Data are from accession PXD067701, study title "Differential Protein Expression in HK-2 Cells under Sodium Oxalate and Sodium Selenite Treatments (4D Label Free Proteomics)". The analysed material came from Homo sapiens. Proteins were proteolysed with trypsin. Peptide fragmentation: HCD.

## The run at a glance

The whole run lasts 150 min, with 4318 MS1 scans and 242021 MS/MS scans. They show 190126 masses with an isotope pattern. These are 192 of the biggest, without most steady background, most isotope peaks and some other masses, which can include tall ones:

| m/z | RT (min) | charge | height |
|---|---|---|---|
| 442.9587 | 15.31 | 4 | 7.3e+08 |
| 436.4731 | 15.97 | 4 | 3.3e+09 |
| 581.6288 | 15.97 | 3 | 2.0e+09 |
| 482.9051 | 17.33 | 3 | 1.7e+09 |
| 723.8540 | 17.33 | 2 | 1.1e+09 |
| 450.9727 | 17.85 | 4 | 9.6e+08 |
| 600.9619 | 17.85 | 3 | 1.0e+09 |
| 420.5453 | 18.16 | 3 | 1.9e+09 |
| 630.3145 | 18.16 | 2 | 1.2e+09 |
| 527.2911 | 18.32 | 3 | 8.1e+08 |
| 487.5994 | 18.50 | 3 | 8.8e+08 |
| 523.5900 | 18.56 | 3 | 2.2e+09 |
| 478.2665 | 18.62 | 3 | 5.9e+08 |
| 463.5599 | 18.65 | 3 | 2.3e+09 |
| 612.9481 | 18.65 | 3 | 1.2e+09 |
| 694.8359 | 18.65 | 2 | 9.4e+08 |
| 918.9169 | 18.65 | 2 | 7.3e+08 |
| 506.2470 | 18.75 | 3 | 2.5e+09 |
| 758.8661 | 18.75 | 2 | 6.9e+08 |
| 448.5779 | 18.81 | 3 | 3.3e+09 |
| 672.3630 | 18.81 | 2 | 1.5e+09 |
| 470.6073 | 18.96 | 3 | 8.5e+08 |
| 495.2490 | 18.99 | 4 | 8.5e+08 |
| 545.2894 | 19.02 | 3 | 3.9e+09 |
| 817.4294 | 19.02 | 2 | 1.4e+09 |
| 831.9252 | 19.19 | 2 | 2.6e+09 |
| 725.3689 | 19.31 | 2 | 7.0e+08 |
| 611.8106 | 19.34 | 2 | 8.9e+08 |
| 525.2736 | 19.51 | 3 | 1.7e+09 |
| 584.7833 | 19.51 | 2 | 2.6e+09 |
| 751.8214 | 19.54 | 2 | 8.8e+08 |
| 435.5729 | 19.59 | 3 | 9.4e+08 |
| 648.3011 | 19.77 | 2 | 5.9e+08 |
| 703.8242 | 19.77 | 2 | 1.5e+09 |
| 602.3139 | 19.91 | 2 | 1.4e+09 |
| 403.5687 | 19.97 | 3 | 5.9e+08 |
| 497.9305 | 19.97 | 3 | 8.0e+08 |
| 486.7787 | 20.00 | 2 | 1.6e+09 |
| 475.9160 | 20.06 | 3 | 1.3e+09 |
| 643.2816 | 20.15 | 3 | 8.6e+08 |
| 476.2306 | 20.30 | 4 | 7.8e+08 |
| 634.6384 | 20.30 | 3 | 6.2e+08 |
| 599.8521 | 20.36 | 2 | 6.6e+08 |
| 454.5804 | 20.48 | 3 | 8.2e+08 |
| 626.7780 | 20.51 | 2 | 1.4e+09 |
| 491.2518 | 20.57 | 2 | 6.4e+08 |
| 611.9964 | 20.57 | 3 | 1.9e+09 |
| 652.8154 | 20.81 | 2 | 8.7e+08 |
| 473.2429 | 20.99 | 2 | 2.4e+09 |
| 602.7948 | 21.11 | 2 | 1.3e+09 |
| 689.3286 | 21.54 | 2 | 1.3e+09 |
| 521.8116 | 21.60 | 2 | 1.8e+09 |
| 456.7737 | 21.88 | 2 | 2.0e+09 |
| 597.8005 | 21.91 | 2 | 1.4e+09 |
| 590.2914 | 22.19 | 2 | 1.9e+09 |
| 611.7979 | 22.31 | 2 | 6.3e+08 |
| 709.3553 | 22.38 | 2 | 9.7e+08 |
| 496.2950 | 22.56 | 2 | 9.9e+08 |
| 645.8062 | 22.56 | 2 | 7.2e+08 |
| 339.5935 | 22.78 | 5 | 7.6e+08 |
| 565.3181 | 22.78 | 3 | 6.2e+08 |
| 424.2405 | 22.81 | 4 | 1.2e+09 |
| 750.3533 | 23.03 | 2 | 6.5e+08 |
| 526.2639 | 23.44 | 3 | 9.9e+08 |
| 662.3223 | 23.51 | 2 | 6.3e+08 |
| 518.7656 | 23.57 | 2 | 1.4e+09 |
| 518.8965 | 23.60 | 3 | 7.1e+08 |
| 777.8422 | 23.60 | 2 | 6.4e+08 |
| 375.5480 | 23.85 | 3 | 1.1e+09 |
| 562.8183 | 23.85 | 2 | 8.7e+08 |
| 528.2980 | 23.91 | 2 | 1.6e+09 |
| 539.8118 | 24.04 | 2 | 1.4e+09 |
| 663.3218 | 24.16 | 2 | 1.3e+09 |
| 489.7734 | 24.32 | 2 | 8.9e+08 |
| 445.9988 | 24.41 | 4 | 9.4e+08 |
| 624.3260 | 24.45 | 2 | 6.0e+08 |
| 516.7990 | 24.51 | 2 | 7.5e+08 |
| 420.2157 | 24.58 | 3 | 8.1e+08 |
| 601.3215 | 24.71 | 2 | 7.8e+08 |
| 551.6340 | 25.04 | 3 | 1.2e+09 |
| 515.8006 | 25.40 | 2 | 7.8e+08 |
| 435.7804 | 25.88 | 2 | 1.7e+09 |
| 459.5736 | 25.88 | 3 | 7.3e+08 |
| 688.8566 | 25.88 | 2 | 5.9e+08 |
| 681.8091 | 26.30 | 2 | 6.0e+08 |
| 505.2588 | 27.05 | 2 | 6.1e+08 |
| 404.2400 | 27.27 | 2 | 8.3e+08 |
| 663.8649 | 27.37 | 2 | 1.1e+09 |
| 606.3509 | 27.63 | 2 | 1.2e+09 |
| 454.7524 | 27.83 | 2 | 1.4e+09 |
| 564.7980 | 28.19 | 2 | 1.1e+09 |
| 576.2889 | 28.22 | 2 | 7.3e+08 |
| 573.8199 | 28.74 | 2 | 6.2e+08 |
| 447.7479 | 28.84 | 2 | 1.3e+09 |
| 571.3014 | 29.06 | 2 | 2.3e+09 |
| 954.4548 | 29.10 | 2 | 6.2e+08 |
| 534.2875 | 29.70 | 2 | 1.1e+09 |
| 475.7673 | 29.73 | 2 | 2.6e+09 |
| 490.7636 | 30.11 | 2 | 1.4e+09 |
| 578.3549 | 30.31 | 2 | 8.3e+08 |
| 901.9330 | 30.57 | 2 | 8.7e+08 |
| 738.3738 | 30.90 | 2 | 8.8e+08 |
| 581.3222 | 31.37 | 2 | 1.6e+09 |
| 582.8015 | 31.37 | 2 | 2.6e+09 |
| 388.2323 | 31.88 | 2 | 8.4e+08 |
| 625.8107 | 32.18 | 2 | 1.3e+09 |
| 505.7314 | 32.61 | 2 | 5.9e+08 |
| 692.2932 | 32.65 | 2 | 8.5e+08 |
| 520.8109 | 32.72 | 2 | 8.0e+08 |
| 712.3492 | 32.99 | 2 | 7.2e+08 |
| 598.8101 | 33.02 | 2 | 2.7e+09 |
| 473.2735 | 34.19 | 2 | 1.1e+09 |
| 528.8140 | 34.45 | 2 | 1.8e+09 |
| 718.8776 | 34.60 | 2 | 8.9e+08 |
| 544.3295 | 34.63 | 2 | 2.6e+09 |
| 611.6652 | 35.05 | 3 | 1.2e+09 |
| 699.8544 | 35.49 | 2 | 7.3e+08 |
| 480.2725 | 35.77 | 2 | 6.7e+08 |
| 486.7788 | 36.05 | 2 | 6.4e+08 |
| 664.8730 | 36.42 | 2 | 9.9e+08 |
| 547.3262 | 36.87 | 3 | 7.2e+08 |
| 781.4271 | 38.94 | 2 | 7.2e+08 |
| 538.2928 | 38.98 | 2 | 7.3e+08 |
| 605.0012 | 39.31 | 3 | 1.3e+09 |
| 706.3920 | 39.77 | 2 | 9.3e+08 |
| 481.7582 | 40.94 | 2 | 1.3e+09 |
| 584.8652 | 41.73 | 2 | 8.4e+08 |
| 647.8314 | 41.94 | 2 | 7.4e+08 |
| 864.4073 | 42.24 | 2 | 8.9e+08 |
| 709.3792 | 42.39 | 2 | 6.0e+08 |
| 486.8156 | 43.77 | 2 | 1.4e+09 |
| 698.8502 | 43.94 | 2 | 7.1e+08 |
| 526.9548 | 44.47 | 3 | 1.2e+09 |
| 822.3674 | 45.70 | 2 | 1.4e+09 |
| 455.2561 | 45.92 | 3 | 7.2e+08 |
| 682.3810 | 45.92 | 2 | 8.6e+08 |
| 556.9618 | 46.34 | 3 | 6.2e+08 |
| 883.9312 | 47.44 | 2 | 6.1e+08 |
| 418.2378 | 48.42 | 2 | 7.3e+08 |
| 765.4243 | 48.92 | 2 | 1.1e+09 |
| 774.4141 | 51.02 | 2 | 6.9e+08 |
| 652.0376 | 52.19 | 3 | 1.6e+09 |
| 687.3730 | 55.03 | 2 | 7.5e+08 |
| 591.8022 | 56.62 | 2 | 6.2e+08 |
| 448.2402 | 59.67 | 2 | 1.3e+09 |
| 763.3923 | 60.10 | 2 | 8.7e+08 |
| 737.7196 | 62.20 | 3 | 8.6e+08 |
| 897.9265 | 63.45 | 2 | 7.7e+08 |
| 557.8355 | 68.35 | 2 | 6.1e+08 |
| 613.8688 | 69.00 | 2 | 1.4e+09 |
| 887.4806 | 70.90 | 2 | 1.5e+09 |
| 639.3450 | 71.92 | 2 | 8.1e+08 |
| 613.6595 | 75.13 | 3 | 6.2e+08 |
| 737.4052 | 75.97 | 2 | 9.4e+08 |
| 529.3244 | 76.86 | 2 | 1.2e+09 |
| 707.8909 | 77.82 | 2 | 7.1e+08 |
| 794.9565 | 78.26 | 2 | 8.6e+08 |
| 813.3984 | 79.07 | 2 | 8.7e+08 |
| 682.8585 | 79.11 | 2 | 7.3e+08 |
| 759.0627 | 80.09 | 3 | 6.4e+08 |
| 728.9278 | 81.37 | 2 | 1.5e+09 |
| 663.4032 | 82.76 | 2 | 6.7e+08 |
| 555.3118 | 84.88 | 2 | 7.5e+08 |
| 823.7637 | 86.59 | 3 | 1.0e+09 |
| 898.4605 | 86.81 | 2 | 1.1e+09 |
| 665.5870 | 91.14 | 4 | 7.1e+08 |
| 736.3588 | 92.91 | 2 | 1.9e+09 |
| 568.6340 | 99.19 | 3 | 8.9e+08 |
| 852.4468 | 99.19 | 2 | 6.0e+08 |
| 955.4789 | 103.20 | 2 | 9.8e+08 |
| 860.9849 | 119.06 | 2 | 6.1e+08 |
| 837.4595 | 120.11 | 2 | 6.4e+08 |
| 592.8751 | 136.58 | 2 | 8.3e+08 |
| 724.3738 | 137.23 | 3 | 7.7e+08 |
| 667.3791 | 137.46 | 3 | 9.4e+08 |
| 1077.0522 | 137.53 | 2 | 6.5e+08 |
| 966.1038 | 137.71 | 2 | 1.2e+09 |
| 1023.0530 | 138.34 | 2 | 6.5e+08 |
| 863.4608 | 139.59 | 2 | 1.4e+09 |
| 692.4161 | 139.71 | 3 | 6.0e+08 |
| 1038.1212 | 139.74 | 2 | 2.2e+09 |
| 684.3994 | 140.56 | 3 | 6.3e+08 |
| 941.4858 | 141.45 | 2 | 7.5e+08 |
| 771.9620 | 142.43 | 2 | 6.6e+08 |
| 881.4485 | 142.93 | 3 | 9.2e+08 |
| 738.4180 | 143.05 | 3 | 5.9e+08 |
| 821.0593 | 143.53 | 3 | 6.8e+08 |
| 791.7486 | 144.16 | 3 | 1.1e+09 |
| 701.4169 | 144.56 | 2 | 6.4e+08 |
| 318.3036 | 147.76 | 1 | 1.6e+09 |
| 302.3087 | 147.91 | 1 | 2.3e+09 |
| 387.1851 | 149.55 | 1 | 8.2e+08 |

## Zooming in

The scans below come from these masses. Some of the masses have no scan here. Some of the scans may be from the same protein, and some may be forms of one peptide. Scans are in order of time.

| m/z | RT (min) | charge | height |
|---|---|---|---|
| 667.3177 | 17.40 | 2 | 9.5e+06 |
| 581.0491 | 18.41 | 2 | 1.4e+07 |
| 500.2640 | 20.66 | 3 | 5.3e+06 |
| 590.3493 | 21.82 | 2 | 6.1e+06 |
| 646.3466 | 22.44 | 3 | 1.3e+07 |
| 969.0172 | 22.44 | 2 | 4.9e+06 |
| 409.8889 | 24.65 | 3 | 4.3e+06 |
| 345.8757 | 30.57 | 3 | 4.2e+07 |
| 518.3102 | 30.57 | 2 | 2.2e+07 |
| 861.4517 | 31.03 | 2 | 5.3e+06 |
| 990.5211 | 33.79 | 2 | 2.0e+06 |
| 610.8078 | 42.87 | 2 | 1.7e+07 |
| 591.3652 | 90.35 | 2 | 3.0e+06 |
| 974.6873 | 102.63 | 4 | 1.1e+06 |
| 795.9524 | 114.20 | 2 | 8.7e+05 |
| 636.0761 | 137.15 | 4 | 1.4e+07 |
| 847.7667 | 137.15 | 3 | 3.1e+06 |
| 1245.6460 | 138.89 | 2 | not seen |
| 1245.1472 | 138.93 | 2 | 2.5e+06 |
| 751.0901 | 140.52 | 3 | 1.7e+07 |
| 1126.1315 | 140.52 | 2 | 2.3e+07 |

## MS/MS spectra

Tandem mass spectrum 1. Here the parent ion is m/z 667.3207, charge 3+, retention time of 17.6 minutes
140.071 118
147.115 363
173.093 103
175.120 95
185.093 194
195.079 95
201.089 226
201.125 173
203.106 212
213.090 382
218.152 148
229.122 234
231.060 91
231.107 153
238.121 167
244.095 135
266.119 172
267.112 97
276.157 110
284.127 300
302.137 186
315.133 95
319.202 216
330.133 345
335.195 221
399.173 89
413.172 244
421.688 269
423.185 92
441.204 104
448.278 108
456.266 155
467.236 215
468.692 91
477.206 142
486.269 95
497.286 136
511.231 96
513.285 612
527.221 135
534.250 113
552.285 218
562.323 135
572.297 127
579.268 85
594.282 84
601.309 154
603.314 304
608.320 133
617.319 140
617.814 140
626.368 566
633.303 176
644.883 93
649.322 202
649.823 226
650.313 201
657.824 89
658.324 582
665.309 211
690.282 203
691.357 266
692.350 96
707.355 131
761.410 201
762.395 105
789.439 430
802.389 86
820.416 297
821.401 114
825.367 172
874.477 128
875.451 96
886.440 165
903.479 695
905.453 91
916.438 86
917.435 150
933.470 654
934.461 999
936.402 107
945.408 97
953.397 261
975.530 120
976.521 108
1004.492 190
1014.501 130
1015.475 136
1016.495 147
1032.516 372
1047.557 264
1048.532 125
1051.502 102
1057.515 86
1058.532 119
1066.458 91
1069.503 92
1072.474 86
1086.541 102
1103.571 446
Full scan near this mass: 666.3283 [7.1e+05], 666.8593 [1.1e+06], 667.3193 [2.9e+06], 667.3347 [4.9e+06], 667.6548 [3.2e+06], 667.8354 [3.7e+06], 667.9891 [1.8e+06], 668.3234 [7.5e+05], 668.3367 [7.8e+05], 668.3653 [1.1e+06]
Leading candidate: IQHN[Deamidated]GNC[Carbamidomethyl]QLNEENLSTK 0.75 or IQHNGN[Deamidated]C[Carbamidomethyl]QLNEENLSTK 0.20
These differ only in where the modification sits.
Ion assignments under the best match: 934.461: y8+ | 147.115: y1+ | 820.416: y7+ | 691.357: y6+ | 1047.557: y9+ | 953.397: b8+ | 413.172: b7++ | 335.195: y3+ | 665.309: b6+ | 917.435: y8-NH3+ | 477.206: b8++ | 562.323: y5+ | 448.278: y4+ | 468.692: b8-NH3++ | 1066.458: b9+ | 802.389: y7-H2O+ | 916.438: y8-H2O+

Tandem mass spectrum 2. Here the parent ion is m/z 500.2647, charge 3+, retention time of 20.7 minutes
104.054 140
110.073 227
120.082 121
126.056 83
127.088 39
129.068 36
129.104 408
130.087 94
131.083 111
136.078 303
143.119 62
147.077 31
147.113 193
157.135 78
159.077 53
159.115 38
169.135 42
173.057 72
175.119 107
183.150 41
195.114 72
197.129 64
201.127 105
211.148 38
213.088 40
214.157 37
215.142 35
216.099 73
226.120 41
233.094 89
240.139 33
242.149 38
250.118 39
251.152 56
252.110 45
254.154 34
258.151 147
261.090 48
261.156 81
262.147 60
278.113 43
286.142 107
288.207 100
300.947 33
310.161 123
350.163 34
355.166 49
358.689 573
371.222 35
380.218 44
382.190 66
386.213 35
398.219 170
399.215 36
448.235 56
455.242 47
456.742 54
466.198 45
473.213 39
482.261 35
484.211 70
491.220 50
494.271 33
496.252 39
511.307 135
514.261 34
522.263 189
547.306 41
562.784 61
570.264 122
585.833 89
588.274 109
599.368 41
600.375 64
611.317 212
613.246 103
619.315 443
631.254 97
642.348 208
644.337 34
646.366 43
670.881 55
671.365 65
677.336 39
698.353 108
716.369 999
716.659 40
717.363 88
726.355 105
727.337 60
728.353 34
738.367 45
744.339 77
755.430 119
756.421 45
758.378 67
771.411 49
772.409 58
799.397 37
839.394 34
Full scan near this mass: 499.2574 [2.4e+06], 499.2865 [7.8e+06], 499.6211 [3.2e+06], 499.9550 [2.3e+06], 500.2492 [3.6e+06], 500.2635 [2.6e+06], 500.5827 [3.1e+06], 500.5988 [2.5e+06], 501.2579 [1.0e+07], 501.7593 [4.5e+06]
Leading candidate: EDKEEILMLHNK 0.99
Ion assignments: 129.104: y1-H2O+ | 110.073: Imm-H | 642.348: y5+ | 147.113: y1+ | 398.219: y3+ | 104.054: Imm-M | 511.307: y4+ | 755.430: y6+ | 131.083: y2++ | 613.246: b5-H2O+ | 631.254: b5+ | 130.087: y1-NH3+ | 261.156: y2+ | 744.339: b6+ | 484.211: b4-H2O+ | 355.166: b3-H2O+ | 494.271: y4-NH3+

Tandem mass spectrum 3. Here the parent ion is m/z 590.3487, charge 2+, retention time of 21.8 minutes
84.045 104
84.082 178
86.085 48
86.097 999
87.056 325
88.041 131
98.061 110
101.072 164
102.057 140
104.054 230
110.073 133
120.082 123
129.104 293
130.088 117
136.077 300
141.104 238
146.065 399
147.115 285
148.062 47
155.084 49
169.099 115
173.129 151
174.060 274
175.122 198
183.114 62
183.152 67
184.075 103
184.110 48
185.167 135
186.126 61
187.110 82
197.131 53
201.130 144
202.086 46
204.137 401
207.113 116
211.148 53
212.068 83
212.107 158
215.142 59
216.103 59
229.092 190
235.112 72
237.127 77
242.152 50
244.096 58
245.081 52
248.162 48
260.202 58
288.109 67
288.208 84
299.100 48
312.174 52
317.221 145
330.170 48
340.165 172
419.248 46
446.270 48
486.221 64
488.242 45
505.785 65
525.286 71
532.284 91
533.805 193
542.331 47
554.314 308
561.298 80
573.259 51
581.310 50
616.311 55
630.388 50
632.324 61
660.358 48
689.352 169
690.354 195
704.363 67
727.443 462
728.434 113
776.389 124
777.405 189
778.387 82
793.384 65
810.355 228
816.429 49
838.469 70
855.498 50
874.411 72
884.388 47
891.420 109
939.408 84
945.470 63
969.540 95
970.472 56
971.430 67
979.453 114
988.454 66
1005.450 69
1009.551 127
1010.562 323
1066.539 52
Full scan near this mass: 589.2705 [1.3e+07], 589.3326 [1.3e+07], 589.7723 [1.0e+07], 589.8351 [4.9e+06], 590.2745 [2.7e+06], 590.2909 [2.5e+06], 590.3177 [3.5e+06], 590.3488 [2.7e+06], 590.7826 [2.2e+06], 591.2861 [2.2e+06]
Leading candidate: IPNQPPLTATK 0.99
Ion assignments: 86.097: Imm-L/I | 727.443: y7+ | 87.056: Imm-N | 129.104: y1-H2O+ | 147.115: y1+ | 533.805: y10++ | 84.082: Imm-K-NH3 | 340.165: internal PNQ | 101.072: Imm-Q | 130.088: y1-NH3+ | 84.045: Imm-Q-NH3 | 969.540: y9+ | 532.284: b5-H2O+ | 525.286: y10-NH3++ | 838.469: y8-NH3+ | 183.152: a2+ | 211.148: b2+ | 855.498: y8+ | 630.388: y6+ | 248.162: y2+ | 419.248: y8-H2O++

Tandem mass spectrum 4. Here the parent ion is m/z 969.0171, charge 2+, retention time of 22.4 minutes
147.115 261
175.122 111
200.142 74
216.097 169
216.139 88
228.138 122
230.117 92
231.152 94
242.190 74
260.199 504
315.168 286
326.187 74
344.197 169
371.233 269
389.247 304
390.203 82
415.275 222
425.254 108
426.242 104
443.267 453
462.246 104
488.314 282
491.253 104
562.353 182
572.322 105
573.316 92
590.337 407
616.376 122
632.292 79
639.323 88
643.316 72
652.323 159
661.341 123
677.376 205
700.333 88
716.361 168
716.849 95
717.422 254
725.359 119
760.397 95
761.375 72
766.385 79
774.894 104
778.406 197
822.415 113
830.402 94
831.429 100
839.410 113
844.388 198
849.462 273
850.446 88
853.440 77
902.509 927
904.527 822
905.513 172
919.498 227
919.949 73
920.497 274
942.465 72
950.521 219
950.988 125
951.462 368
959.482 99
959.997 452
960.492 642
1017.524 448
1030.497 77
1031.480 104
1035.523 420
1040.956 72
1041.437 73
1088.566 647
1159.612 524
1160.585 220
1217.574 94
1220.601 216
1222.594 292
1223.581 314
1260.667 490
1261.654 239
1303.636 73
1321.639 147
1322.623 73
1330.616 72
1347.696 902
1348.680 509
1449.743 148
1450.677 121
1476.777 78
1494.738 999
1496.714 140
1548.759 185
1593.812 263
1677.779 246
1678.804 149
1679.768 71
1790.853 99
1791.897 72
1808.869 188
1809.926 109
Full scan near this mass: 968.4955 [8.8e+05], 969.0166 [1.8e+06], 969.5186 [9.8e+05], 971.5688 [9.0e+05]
Leading candidate: KSQVFSTAADGQTQVEIK 0.99
Ion assignments: 1494.738: y14+ | 902.509: y8+ | 1347.696: y13+ | 1088.566: y10+ | 960.492: prec-NH3++ | 1159.612: y11+ | 260.199: y2+ | 1260.667: y12+ | 443.267: b4+ | 959.997: prec-H2O++ | 1017.524: y9+ | 1035.523: b10+ | 590.337: b5+ | 389.247: y3+ | 315.168: internal SQV | 488.314: y4+ | 920.497: b9+ | 849.462: b8+ | 371.233: y3-H2O+ | 1593.812: y15+ | 147.115: y1+ | 717.422: y6+ | 1220.601: b12+ | 677.376: b6+ | 778.406: b7+ | 1548.759: b15+ | 344.197: b3+ | 716.361: b14-H2O++ | 652.323: b13-H2O++ | 1321.639: b13+ | 661.341: b13++ | 228.138: internal QV | 616.376: y5+ | 725.359: b14++ | 839.410: b16++ | 425.254: b4-H2O+ | 572.322: b5-H2O+ | 774.894: b15++ | 426.242: b4-NH3+ | 831.429: b8-H2O+ | 760.397: b7-H2O+ | 716.849: b14-NH3++ | 830.402: b16-H2O++ | 573.316: b5-NH3+ | 230.117: internal QT | 216.139: b2+ | 766.385: b15-NH3++ | 1476.777: y14-H2O+ | 326.187: b3-H2O+ | 200.142: internal QV-CO | 242.190: y2-H2O+ | 1303.636: b13-H2O+ | 761.375: b7-NH3+ | 1791.897: y17-NH3+

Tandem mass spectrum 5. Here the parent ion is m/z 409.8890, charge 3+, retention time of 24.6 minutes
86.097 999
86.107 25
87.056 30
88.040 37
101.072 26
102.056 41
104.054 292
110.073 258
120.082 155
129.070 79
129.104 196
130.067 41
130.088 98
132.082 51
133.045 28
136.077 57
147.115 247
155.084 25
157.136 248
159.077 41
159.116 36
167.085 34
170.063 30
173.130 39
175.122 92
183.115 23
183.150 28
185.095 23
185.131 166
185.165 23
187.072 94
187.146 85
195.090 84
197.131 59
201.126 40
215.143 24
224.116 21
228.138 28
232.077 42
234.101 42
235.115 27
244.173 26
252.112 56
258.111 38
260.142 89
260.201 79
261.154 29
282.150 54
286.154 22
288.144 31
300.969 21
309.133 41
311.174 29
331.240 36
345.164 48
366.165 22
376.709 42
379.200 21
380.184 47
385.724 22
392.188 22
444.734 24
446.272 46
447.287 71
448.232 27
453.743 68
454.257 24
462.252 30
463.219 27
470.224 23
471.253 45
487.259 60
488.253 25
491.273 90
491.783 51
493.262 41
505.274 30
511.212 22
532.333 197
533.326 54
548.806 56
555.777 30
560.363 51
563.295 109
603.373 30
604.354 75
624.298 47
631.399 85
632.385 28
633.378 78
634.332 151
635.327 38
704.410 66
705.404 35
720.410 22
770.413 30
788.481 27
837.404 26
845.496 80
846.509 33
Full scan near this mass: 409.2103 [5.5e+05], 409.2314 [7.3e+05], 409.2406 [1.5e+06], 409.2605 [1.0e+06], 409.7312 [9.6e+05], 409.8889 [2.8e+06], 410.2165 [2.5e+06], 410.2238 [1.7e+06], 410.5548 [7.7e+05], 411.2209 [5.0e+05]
Leading candidate: MGGHGALIC[Carbamidomethyl]ALK 0.99
Ion assignments: 86.097: Imm-L/I | 104.054: Imm-M | 110.073: Imm-H | 147.115: y1+ | 129.104: y1-H2O+ | 130.088: y1-NH3+ | 491.273: y4+ | 845.496: y8+ | 260.201: y2+ | 604.354: y5+ | 252.112: internal GGH | 548.806: y11++ | 491.783: y9++ | 345.164: internal IC[Carbamidomethyl]A | 624.298: b7+ | 309.133: internal GGHG | 331.240: y3+ | 133.045: Imm-C(cam) | 788.481: y7+ | 511.212: b6+

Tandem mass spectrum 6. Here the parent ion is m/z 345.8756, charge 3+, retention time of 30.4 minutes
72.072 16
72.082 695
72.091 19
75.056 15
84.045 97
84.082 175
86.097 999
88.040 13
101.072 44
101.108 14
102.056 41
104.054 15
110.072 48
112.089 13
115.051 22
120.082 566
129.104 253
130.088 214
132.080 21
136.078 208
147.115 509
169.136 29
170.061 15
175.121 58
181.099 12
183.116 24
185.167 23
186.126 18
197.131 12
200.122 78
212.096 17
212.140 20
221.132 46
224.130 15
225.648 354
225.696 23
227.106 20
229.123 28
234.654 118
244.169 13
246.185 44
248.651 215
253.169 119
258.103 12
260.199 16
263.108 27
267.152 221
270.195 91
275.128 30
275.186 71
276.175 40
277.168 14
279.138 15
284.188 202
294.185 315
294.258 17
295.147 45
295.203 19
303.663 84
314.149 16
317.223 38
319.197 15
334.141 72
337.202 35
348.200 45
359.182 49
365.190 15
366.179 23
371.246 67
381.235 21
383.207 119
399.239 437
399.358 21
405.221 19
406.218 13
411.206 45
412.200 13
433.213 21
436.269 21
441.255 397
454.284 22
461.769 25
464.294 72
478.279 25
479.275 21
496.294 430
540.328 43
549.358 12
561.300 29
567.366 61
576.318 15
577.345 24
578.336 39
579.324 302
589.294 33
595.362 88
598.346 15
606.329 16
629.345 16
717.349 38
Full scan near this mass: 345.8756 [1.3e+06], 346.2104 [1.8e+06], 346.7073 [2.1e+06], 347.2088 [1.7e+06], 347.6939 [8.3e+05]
Leading candidate: NGKVPFFVK 0.90
Ion assignments: 72.082: Imm-V | 120.082: Imm-F | 147.115: y1+ | 399.239: b4+ | 496.294: b5+ | 129.104: y1-H2O+ | 248.651: b5++ | 130.088: y1-NH3+ | 84.082: Imm-K-NH3 | 200.122: b4++ | 371.246: a4+ | 246.185: y2+ | 540.328: y4+ | 478.279: b5-H2O+ | 381.235: b4-H2O+ | 319.197: y5++ | 101.108: Imm-K | 197.131: y3++

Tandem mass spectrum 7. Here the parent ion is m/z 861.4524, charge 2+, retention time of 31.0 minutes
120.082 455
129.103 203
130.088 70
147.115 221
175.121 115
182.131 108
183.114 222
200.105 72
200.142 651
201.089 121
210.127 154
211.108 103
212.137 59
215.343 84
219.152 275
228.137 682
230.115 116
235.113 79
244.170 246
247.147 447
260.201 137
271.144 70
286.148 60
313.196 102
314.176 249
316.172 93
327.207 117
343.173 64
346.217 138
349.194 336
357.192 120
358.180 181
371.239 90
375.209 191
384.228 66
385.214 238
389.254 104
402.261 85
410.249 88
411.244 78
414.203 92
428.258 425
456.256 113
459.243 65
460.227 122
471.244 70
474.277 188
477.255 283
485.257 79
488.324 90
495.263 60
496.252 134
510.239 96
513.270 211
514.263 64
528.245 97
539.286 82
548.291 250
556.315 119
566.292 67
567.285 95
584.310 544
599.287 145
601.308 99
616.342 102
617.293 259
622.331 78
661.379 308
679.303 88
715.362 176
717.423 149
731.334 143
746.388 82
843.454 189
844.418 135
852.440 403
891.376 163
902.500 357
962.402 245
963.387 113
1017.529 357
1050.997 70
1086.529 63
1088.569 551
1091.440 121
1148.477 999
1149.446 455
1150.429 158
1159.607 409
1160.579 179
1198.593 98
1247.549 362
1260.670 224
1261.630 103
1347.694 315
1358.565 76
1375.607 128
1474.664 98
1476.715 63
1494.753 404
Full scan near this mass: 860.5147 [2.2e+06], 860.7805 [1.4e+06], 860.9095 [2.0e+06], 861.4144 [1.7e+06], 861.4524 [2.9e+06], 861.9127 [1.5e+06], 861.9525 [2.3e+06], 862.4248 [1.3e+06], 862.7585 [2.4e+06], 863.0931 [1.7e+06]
Against scan 4, the neutral mass is about 215.13 Da lighter. Shared peaks include that scan's y6+, y8+, y9+, y10+, y11+, y12+, y13+ and y14+. Moved by the same mass: that scan's b4+ to 228.137 (b2+ here), b5+ to 375.209 (b3+ here).
Leading candidate: QVFSTAADGQTQVEIK 0.99
Ion assignments: 228.137: b2+ | 200.142: a2+ | 1088.569: y10+ | 120.082: Imm-F | 1159.607: y11+ | 1494.753: y14+ | 852.440: prec-H2O++ | 902.500: y8+ | 1017.529: y9+ | 1347.694: y13+ | 617.293: b6-NH3+ | 1260.670: y12+ | 147.115: y1+ | 129.103: y1-H2O+ | 375.209: b3+ | 358.180: b3-NH3+ | 210.127: b2-H2O+ | 717.423: y6+ | 260.201: y2+ | 357.192: b3-H2O+ | 211.108: b2-NH3+ | 371.239: y3-H2O+ | 130.088: y1-NH3+

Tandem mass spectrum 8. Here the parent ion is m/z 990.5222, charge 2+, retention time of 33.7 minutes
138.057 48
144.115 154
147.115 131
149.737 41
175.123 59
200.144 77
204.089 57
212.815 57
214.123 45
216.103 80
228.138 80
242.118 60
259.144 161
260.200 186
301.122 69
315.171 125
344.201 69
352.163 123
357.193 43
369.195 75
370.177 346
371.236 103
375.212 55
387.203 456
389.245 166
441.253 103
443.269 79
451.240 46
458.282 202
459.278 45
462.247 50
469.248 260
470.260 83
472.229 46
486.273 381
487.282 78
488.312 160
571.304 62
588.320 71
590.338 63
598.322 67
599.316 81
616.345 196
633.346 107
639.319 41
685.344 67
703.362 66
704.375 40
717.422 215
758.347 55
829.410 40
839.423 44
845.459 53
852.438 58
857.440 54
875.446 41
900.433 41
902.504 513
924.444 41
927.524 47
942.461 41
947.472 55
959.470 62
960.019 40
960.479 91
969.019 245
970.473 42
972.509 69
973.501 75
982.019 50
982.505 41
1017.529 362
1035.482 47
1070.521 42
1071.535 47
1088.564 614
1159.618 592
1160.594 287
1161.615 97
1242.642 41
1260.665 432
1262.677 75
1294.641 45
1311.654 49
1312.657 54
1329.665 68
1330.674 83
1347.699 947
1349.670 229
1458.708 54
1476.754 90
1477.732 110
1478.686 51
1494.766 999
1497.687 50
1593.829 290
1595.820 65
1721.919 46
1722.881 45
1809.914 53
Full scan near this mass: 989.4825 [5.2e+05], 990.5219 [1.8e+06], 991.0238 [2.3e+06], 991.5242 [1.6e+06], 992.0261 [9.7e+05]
Against scan 4, the neutral mass is about 43.01 Da heavier. Shared peaks include scan 4's y8+, y9+, y10+, y11+, y12+, y13+, y14+ and y15+. Moved by the same mass: that scan's b2+ to 259.144, b3+ to 387.203, b4+ to 486.273, b5+ to 633.346.
Leading candidate: K[Carbamyl]SQVFSTAADGQTQVEIK 0.90
Ion assignments: 1494.766: y14+ | 1347.699: y13+ | 1088.564: y10+ | 1159.618: y11+ | 902.504: y8+ | 387.203: b3+ | 1260.665: y12+ | 486.273: b4+ | 1017.529: y9+ | 370.177: b3-NH3+ | 1593.829: y15+ | 469.248: b4-NH3+ | 717.422: y6+ | 260.200: y2+ | 389.245: y3+ | 259.144: b2+ | 488.312: y4+ | 144.115: a1+ | 147.115: y1+ | 315.171: internal SQV | 1477.732: y14-NH3+ | 633.346: b5+ | 371.236: y3-H2O+ | 1476.754: y14-H2O+ | 1330.674: y13-NH3+ | 216.103: internal SQ | 228.138: internal QV | 369.195: b3-H2O+ | 1329.665: y13-H2O+ | 703.362: b6-NH3+ | 571.304: y11-H2O++ | 242.118: b2-NH3+ | 852.438: y16-H2O++ | 982.019: prec-NH3++ | 1071.535: y10-NH3+ | 1721.919: y16+ | 875.446: b8-NH3+ | 1242.642: y12-H2O+

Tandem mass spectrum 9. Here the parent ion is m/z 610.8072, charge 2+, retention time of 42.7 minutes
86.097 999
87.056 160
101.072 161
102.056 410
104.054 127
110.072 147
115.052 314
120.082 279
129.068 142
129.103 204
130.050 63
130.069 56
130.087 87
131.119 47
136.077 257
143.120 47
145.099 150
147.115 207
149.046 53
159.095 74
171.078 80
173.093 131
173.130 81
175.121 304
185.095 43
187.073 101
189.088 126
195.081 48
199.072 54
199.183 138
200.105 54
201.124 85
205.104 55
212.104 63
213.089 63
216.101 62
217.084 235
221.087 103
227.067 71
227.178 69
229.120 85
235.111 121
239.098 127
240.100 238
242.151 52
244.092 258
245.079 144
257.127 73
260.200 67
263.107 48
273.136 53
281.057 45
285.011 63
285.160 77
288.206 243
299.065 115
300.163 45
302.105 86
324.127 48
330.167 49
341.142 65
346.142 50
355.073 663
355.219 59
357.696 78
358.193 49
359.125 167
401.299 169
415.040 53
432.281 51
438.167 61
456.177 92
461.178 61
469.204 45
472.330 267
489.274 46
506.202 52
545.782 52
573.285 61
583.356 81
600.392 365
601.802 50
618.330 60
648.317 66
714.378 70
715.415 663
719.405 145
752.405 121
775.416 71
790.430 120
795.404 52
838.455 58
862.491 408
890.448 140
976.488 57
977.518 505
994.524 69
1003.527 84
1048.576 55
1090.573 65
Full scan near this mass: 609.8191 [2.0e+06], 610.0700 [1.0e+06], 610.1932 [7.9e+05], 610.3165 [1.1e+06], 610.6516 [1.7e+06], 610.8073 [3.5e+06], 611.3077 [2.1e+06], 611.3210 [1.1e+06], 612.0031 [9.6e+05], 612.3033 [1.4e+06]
Leading candidate: GGEDFDQALLR 0.99
Ion assignments: 86.097: Imm-L/I | 715.415: y6+ | 977.518: y8+ | 102.056: Imm-E | 862.491: y7+ | 600.392: y5+ | 115.052: b2+ | 175.121: y1+ | 120.082: Imm-F | 472.330: y4+ | 244.092: b3+ | 288.206: y2+ | 401.299: y3+ | 359.125: b4+ | 101.072: Imm-Q | 87.056: a2+ | 302.105: internal GED | 583.356: y5-NH3+ | 216.101: a3+ | 573.285: y10-H2O++ | 506.202: b5+ | 601.802: prec-H2O++

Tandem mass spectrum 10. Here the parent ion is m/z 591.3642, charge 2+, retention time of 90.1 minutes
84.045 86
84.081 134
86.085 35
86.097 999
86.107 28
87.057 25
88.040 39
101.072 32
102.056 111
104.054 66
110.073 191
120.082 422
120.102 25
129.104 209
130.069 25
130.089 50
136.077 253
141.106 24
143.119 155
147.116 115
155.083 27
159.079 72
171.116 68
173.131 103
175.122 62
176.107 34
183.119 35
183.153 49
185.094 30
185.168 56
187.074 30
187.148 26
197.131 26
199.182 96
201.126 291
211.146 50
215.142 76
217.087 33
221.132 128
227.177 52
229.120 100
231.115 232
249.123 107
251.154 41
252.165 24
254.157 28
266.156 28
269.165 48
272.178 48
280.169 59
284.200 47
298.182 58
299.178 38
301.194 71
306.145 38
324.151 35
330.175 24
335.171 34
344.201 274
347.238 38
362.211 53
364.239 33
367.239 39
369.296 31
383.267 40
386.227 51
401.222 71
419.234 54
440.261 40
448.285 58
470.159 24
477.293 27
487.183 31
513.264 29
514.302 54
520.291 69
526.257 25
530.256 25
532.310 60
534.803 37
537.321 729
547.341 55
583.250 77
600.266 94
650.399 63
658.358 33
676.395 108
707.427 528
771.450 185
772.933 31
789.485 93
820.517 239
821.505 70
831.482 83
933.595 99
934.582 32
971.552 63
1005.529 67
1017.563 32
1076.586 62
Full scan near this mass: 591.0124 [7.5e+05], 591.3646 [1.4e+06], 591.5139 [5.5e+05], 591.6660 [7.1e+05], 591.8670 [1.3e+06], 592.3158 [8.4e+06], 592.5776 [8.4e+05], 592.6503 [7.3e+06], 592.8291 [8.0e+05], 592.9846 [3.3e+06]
Leading candidate: FTLIGIPPAPR 0.99
Ion assignments: 86.097: Imm-L/I | 537.321: y5+ | 707.427: y7+ | 120.082: Imm-F | 344.201: b3-H2O+ | 820.517: y8+ | 231.115: b2-H2O+ | 143.119: internal IG-CO | 221.132: a2+ | 249.123: b2+ | 933.595: y9+ | 199.182: internal LI-CO | 215.142: internal TL | 821.505: b8-H2O+ | 520.291: y5-NH3+ | 171.116: internal IG | 650.399: y6+ | 175.122: y1+ | 532.310: b5+ | 514.302: b5-H2O+ | 362.211: b3+ | 227.177: internal LI | 211.146: internal IP | 183.153: internal IP-CO | 272.178: y2+ | 269.165: y5++ | 284.200: internal LIG | 440.261: y4+ | 197.131: internal TL-H2O

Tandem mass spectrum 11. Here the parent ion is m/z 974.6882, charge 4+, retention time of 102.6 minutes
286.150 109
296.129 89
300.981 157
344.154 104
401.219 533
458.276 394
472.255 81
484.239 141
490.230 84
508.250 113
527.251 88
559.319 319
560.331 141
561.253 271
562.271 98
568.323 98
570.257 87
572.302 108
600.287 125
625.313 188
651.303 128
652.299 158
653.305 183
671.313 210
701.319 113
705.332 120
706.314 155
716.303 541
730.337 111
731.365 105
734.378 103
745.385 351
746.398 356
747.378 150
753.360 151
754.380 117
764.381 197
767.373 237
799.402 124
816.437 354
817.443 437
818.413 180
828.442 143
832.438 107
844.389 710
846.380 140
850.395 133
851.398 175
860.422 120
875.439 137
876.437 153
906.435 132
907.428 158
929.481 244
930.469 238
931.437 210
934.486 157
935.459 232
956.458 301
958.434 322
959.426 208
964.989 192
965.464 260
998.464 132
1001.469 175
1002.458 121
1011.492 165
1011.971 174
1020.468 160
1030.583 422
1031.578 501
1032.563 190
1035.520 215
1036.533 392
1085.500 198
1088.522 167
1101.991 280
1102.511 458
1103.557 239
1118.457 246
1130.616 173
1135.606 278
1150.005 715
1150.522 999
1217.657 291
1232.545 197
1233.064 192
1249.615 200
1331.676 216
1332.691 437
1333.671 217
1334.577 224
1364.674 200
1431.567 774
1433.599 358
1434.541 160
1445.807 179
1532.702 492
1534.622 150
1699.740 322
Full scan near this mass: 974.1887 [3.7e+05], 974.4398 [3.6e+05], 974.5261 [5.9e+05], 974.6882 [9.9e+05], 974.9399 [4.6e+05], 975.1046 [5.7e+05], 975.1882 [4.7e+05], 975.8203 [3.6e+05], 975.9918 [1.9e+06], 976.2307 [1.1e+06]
Leading candidate: SPGFHVQSWYDEVKDYTYPYPSEC[Carbamidomethyl]NPWC[Carbamidomethyl]PER picked at isotope +2 0.90
Ion assignments: 1150.522: b19++ | 1431.567: y11+ | 844.389: y6+ | 716.303: y11++ | 401.219: y3+ | 1532.702: b13+ | 1433.599: b12+ | 958.434: y7+ | 1101.991: b18++ | 561.253: y4+ | 1118.457: y8+ | 625.313: b6+ | 1011.971: b17-NH3++ | 1020.468: b17++ | 753.360: b7+ | 286.150: y2-H2O+

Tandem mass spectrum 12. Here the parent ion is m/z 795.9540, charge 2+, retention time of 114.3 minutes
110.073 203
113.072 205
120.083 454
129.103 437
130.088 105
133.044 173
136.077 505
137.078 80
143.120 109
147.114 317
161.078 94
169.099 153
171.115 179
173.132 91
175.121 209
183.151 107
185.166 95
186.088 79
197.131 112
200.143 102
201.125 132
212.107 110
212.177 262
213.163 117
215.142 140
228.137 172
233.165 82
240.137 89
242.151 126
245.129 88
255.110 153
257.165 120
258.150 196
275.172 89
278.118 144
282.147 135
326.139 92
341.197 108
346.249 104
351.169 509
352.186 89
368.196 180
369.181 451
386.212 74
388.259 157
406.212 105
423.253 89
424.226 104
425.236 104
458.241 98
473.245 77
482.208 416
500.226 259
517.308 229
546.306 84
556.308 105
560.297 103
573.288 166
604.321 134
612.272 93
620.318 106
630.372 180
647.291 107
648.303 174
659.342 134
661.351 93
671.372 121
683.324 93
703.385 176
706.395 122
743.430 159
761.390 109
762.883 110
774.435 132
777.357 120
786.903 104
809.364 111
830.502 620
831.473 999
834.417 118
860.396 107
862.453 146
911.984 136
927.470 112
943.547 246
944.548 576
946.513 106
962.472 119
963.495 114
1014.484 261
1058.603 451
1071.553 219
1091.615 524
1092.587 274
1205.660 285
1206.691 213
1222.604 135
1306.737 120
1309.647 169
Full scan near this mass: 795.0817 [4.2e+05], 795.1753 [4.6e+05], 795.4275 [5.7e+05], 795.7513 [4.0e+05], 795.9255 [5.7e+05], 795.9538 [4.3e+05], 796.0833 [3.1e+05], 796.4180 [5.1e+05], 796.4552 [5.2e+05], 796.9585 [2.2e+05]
Leading candidate: LGGGTFDISILEIQK 0.99
Ion assignments: 830.502: y7+ | 120.083: Imm-F | 1058.603: y9+ | 129.103: y1-H2O+ | 147.114: y1+ | 1205.660: y10+ | 517.308: y4+ | 258.150: y2-NH3+ | 368.196: b5-H2O+ | 630.372: y5+ | 171.115: b2+ | 648.303: b7+ | 228.137: b3+ | 388.259: y3+ | 257.165: y2-H2O+ | 1306.737: y11+ | 761.390: b8+ | 143.120: a2+ | 130.088: y1-NH3+ | 200.143: a3+ | 275.172: y2+ | 386.212: b5+

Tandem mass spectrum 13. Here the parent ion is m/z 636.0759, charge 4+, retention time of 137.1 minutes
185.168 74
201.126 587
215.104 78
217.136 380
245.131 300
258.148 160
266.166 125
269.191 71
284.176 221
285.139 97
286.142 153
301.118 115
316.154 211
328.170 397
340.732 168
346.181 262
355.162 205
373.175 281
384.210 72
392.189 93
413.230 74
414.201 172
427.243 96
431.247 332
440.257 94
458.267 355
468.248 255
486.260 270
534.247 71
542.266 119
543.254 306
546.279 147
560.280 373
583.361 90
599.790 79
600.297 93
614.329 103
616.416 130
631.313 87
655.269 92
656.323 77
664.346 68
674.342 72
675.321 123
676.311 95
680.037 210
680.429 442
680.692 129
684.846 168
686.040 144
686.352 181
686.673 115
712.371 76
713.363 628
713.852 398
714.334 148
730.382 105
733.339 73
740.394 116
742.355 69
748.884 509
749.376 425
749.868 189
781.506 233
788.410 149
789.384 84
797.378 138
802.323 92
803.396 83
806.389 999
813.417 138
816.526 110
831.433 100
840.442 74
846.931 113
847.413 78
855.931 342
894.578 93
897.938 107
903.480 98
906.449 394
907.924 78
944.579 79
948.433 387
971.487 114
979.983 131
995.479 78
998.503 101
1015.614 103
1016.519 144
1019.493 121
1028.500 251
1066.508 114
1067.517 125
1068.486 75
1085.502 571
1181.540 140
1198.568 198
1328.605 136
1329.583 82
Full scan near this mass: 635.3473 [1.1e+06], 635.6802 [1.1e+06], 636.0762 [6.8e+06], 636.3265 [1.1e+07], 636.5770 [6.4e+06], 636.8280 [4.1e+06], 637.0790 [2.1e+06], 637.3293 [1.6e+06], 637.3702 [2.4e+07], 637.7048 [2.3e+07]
Leading candidate: SLDGIPFTVDAGGLIHC[Carbamidomethyl]IEDFHK 0.99
Ion assignments: 806.389: y14++ | 713.363: y12++ | 201.126: b2+ | 1085.502: y8+ | 748.884: y13++ | 328.170: internal PFT-H2O | 906.449: y16++ | 948.433: y7+ | 217.136: internal PF-CO | 560.280: internal PFTVD | 458.267: a5+ | 855.931: y15++ | 431.247: y3+ | 543.254: y8++ | 245.131: internal PF | 373.175: b4+ | 486.260: b5+ | 346.181: internal PFT | 468.248: b5-H2O+ | 1028.500: y18++ | 284.176: y2+ | 316.154: b3+ | 355.162: b4-H2O+ | 1198.568: y9+ | 684.846: y11++ | 286.142: internal LDG | 788.410: b16-H2O++ | 546.279: y4+ | 1181.540: y9-NH3+ | 797.378: y14-H2O++ | 813.417: b8-H2O+ | 979.983: y17++ | 675.321: y5+ | 1019.493: y18-H2O++ | 301.118: internal DAGG | 971.487: y17-NH3++ | 846.931: y15-H2O++ | 897.938: y16-NH3++ | 730.382: b7+ | 998.503: b19++ | 831.433: b8+ | 285.139: internal FH | 600.297: y9++ isotope | 631.313: internal PFTVDA | 599.790: y9++ | 847.413: y15-NH3++ | 215.104: internal VD | 656.323: y10++ | 712.371: b7-H2O+ | 1068.486: y8-NH3+ | 413.230: y3-H2O+ | 534.247: y8-H2O++

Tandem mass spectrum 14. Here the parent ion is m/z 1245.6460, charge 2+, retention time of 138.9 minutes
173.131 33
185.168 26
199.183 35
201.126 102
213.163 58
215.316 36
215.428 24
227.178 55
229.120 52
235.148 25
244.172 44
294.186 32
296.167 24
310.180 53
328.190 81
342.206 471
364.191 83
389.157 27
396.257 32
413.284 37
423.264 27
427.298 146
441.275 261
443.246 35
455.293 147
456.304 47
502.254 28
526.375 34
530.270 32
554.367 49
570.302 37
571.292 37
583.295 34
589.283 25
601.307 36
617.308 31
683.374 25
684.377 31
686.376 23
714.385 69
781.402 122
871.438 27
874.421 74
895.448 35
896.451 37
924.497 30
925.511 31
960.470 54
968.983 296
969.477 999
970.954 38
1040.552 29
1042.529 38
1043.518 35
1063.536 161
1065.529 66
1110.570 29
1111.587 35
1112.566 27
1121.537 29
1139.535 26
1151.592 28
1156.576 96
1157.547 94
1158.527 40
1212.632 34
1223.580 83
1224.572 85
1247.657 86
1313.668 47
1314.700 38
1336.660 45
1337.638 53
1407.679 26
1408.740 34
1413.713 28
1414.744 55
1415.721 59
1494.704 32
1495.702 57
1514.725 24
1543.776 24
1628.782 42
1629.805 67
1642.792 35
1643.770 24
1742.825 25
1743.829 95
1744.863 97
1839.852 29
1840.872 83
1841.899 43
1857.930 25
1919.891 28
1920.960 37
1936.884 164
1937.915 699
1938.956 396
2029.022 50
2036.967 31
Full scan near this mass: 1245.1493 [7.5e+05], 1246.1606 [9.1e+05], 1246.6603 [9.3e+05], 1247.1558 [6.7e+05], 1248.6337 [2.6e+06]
Leading candidate: TVYVGNLNSQTTTADQ[Deamidated]LLEFFK 0.30 or anything else 0.70
Ion assignments: 201.126: b2+ | 1743.829: y15+ | 364.191: b3+ | 1629.805: y14+ | 1414.744: y12+ | 1313.668: y11+ | 1920.960: b18+ | 570.302: y4+ | 1111.587: y9+ | 1212.632: y10+ | 173.131: a2+ | 294.186: y2+ | 925.511: y7+ | 617.308: b6-NH3+ | 1040.552: y8+ | 683.374: y5+

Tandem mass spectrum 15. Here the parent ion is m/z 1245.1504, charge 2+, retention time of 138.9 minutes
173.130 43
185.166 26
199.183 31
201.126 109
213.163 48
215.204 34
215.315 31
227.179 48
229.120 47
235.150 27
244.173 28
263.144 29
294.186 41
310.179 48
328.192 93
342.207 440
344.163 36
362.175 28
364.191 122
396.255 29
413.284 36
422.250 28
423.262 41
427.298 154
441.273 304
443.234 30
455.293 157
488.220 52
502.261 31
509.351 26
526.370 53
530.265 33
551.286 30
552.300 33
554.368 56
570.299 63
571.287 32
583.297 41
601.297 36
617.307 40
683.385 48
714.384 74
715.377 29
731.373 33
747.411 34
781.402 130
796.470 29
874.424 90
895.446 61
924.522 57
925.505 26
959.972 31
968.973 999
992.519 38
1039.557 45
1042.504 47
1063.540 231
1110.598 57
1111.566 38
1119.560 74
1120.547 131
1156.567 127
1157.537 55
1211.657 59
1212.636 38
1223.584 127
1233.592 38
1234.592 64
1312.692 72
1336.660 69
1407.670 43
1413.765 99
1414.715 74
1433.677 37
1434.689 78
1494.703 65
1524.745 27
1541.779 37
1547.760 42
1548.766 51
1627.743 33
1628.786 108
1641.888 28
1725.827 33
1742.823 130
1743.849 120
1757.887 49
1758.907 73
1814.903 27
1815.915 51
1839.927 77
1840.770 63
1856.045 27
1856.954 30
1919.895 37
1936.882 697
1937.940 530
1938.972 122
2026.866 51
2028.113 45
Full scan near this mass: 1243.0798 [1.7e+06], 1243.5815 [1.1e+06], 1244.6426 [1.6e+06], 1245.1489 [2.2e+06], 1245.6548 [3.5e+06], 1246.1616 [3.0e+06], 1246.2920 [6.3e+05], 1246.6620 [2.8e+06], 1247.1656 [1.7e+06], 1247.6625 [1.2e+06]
Leading candidate: TVYVGNLNSQTTTADQLLEFFK 0.90
Ion assignments: 364.191: b3+ | 201.126: b2+ | 1312.692: y11+ | 570.299: y4+ | 924.522: y7+ | 1110.598: y9+ | 1548.766: b15-H2O+ isotope | 683.385: y5+ | 1039.557: y8+ | 173.130: a2+ | 1547.760: b15-H2O+ | 294.186: y2+ | 747.411: b7+ | 796.470: y6+

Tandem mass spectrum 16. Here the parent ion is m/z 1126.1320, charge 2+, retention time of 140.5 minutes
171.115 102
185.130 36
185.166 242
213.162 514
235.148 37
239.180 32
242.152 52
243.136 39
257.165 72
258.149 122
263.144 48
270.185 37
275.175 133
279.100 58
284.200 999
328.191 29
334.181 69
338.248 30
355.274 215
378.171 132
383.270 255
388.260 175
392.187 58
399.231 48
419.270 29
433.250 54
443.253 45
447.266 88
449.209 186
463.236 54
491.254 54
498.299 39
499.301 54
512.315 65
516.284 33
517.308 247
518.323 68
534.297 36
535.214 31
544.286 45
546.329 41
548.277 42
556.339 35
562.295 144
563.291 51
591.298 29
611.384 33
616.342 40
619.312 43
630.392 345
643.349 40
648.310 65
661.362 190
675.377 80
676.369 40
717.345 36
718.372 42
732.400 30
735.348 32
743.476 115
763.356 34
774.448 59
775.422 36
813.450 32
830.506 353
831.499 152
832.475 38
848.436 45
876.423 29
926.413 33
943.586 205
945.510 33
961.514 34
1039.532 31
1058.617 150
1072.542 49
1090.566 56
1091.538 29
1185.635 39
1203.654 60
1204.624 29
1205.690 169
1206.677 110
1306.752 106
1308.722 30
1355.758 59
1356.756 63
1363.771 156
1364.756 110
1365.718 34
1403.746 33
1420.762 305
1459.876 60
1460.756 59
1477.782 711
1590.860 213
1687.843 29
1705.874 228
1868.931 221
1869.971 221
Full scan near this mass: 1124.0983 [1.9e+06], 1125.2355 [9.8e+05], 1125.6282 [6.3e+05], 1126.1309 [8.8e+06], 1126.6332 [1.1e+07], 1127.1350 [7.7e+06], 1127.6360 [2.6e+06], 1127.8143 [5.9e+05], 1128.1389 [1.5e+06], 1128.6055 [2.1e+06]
Compared with scan 12, the neutral mass is about 660.36 Da heavier. Shared peaks include that scan's y2+, y3+, y4+, y7+, y9+ and y11+.
Leading candidate: VIAVYDLGGGTFDISILEIQK 0.99
Ion assignments: 284.200: b3+ | 1477.782: y14+ | 213.162: b2+ | 830.506: y7+ | 630.392: y5+ | 1420.762: y13+ | 383.270: b4+ | 517.308: y4+ | 185.166: a2+ | 355.274: a4+ | 1590.860: y15+ | 943.586: y8+ | 661.362: b6+ | 449.209: internal AVYD | 388.260: y3+ | 1205.690: y10+ | 1363.771: y12+ | 1058.617: y9+ | 275.175: y2+ | 378.171: internal VYD | 258.149: y2-NH3+ | 743.476: y6+ | 1306.752: y11+ | 171.115: internal AV | 447.266: internal IAVY | 257.165: y2-H2O+ | 334.181: internal AVY | 1460.756: y14-NH3+ | 774.448: b7+ | 279.100: internal YD | 392.187: internal YDL | 491.254: internal VYDL | 499.301: y4-H2O+ | 242.152: internal IQ | 263.144: internal VY | 443.253: internal SILE | 546.329: b5+ | 643.349: b6-H2O+ | 243.136: internal LE | 235.148: internal VY-CO | 185.130: internal IA | 945.510: b10+ | 1403.746: b14-H2O+ | 813.450: b8-H2O+

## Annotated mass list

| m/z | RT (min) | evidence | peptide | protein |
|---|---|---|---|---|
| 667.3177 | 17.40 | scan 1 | IQHN[Deamidated]GNC[Carbamidomethyl]QLNEENLSTK (site uncertain) | SREK1 (or a close relative) |
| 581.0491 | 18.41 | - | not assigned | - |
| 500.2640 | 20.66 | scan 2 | EDKEEILMLHNK | CRISPLD2 |
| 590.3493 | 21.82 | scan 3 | IPNQPPLTATK | LPP |
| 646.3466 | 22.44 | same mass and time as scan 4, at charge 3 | KSQVFSTAADGQTQVEIK | HSPA9 |
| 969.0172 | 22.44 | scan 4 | KSQVFSTAADGQTQVEIK | HSPA9 |
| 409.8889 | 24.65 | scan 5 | MGGHGALIC[Carbamidomethyl]ALK | ESD |
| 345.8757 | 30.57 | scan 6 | NGKVPFFVK | CRISPLD2 |
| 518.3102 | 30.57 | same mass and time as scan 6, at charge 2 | NGKVPFFVK | CRISPLD2 |
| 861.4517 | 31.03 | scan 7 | QVFSTAADGQTQVEIK | HSPA9 |
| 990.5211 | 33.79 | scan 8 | K[Carbamyl]SQVFSTAADGQTQVEIK | HSPA9 |
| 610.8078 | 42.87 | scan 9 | GGEDFDQALLR | HSPA9 |
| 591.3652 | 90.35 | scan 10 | FTLIGIPPAPR | HSPA9 |
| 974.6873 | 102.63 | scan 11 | SPGFHVQSWYDEVKDYTYPYPSEC[Carbamidomethyl]NPWC[Carbamidomethyl]PER picked at isotope +2 | CRISPLD2 |
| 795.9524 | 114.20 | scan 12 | LGGGTFDISILEIQK | HSPA9 |
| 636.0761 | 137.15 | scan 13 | SLDGIPFTVDAGGLIHC[Carbamidomethyl]IEDFHK | LPP |
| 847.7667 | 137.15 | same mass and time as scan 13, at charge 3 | SLDGIPFTVDAGGLIHC[Carbamidomethyl]IEDFHK | LPP |
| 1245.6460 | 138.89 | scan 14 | TVYVGNLNSQTTTADQ[Deamidated]LLEFFK (only a guess) | SREK1 (or a close relative), if the peptide is right |
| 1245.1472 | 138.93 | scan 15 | TVYVGNLNSQTTTADQLLEFFK | SREK1 (or a close relative) |
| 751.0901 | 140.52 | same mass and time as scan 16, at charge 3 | VIAVYDLGGGTFDISILEIQK | HSPA9 |
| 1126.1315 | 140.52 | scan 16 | VIAVYDLGGGTFDISILEIQK | HSPA9 |

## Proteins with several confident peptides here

- Scans 1 and 15: 2 peptides of Isoform 2 of Splicing regulatory glutamine/lysine-rich protein 1 (SREK1, Q8WXA9-2). These scans cover residues 183-204 and 604-620 of its 624 residues. Each could also come from a close relative. Scan 14 may belong here too.
- Scans 2, 6 and 11: 3 peptides of Cysteine-rich secretory protein LCCL domain-containing 2 (CRISPLD2, Q9H0B8). These scans cover residues 54-65, 123-153 and 353-361 of its 497 residues.
- Scans 3 and 13: 2 peptides of Lipoma-preferred partner (LPP, Q93052). These scans cover residues 166-176 and 508-530 of its 612 residues.
- Scans 4, 7, 8, 9, 10, 12 and 16: 6 peptides of Stress-70 protein, mitochondrial (HSPA9, P38646). These scans cover residues 239-259, 274-284, 468-485 and 503-513 of its 679 residues.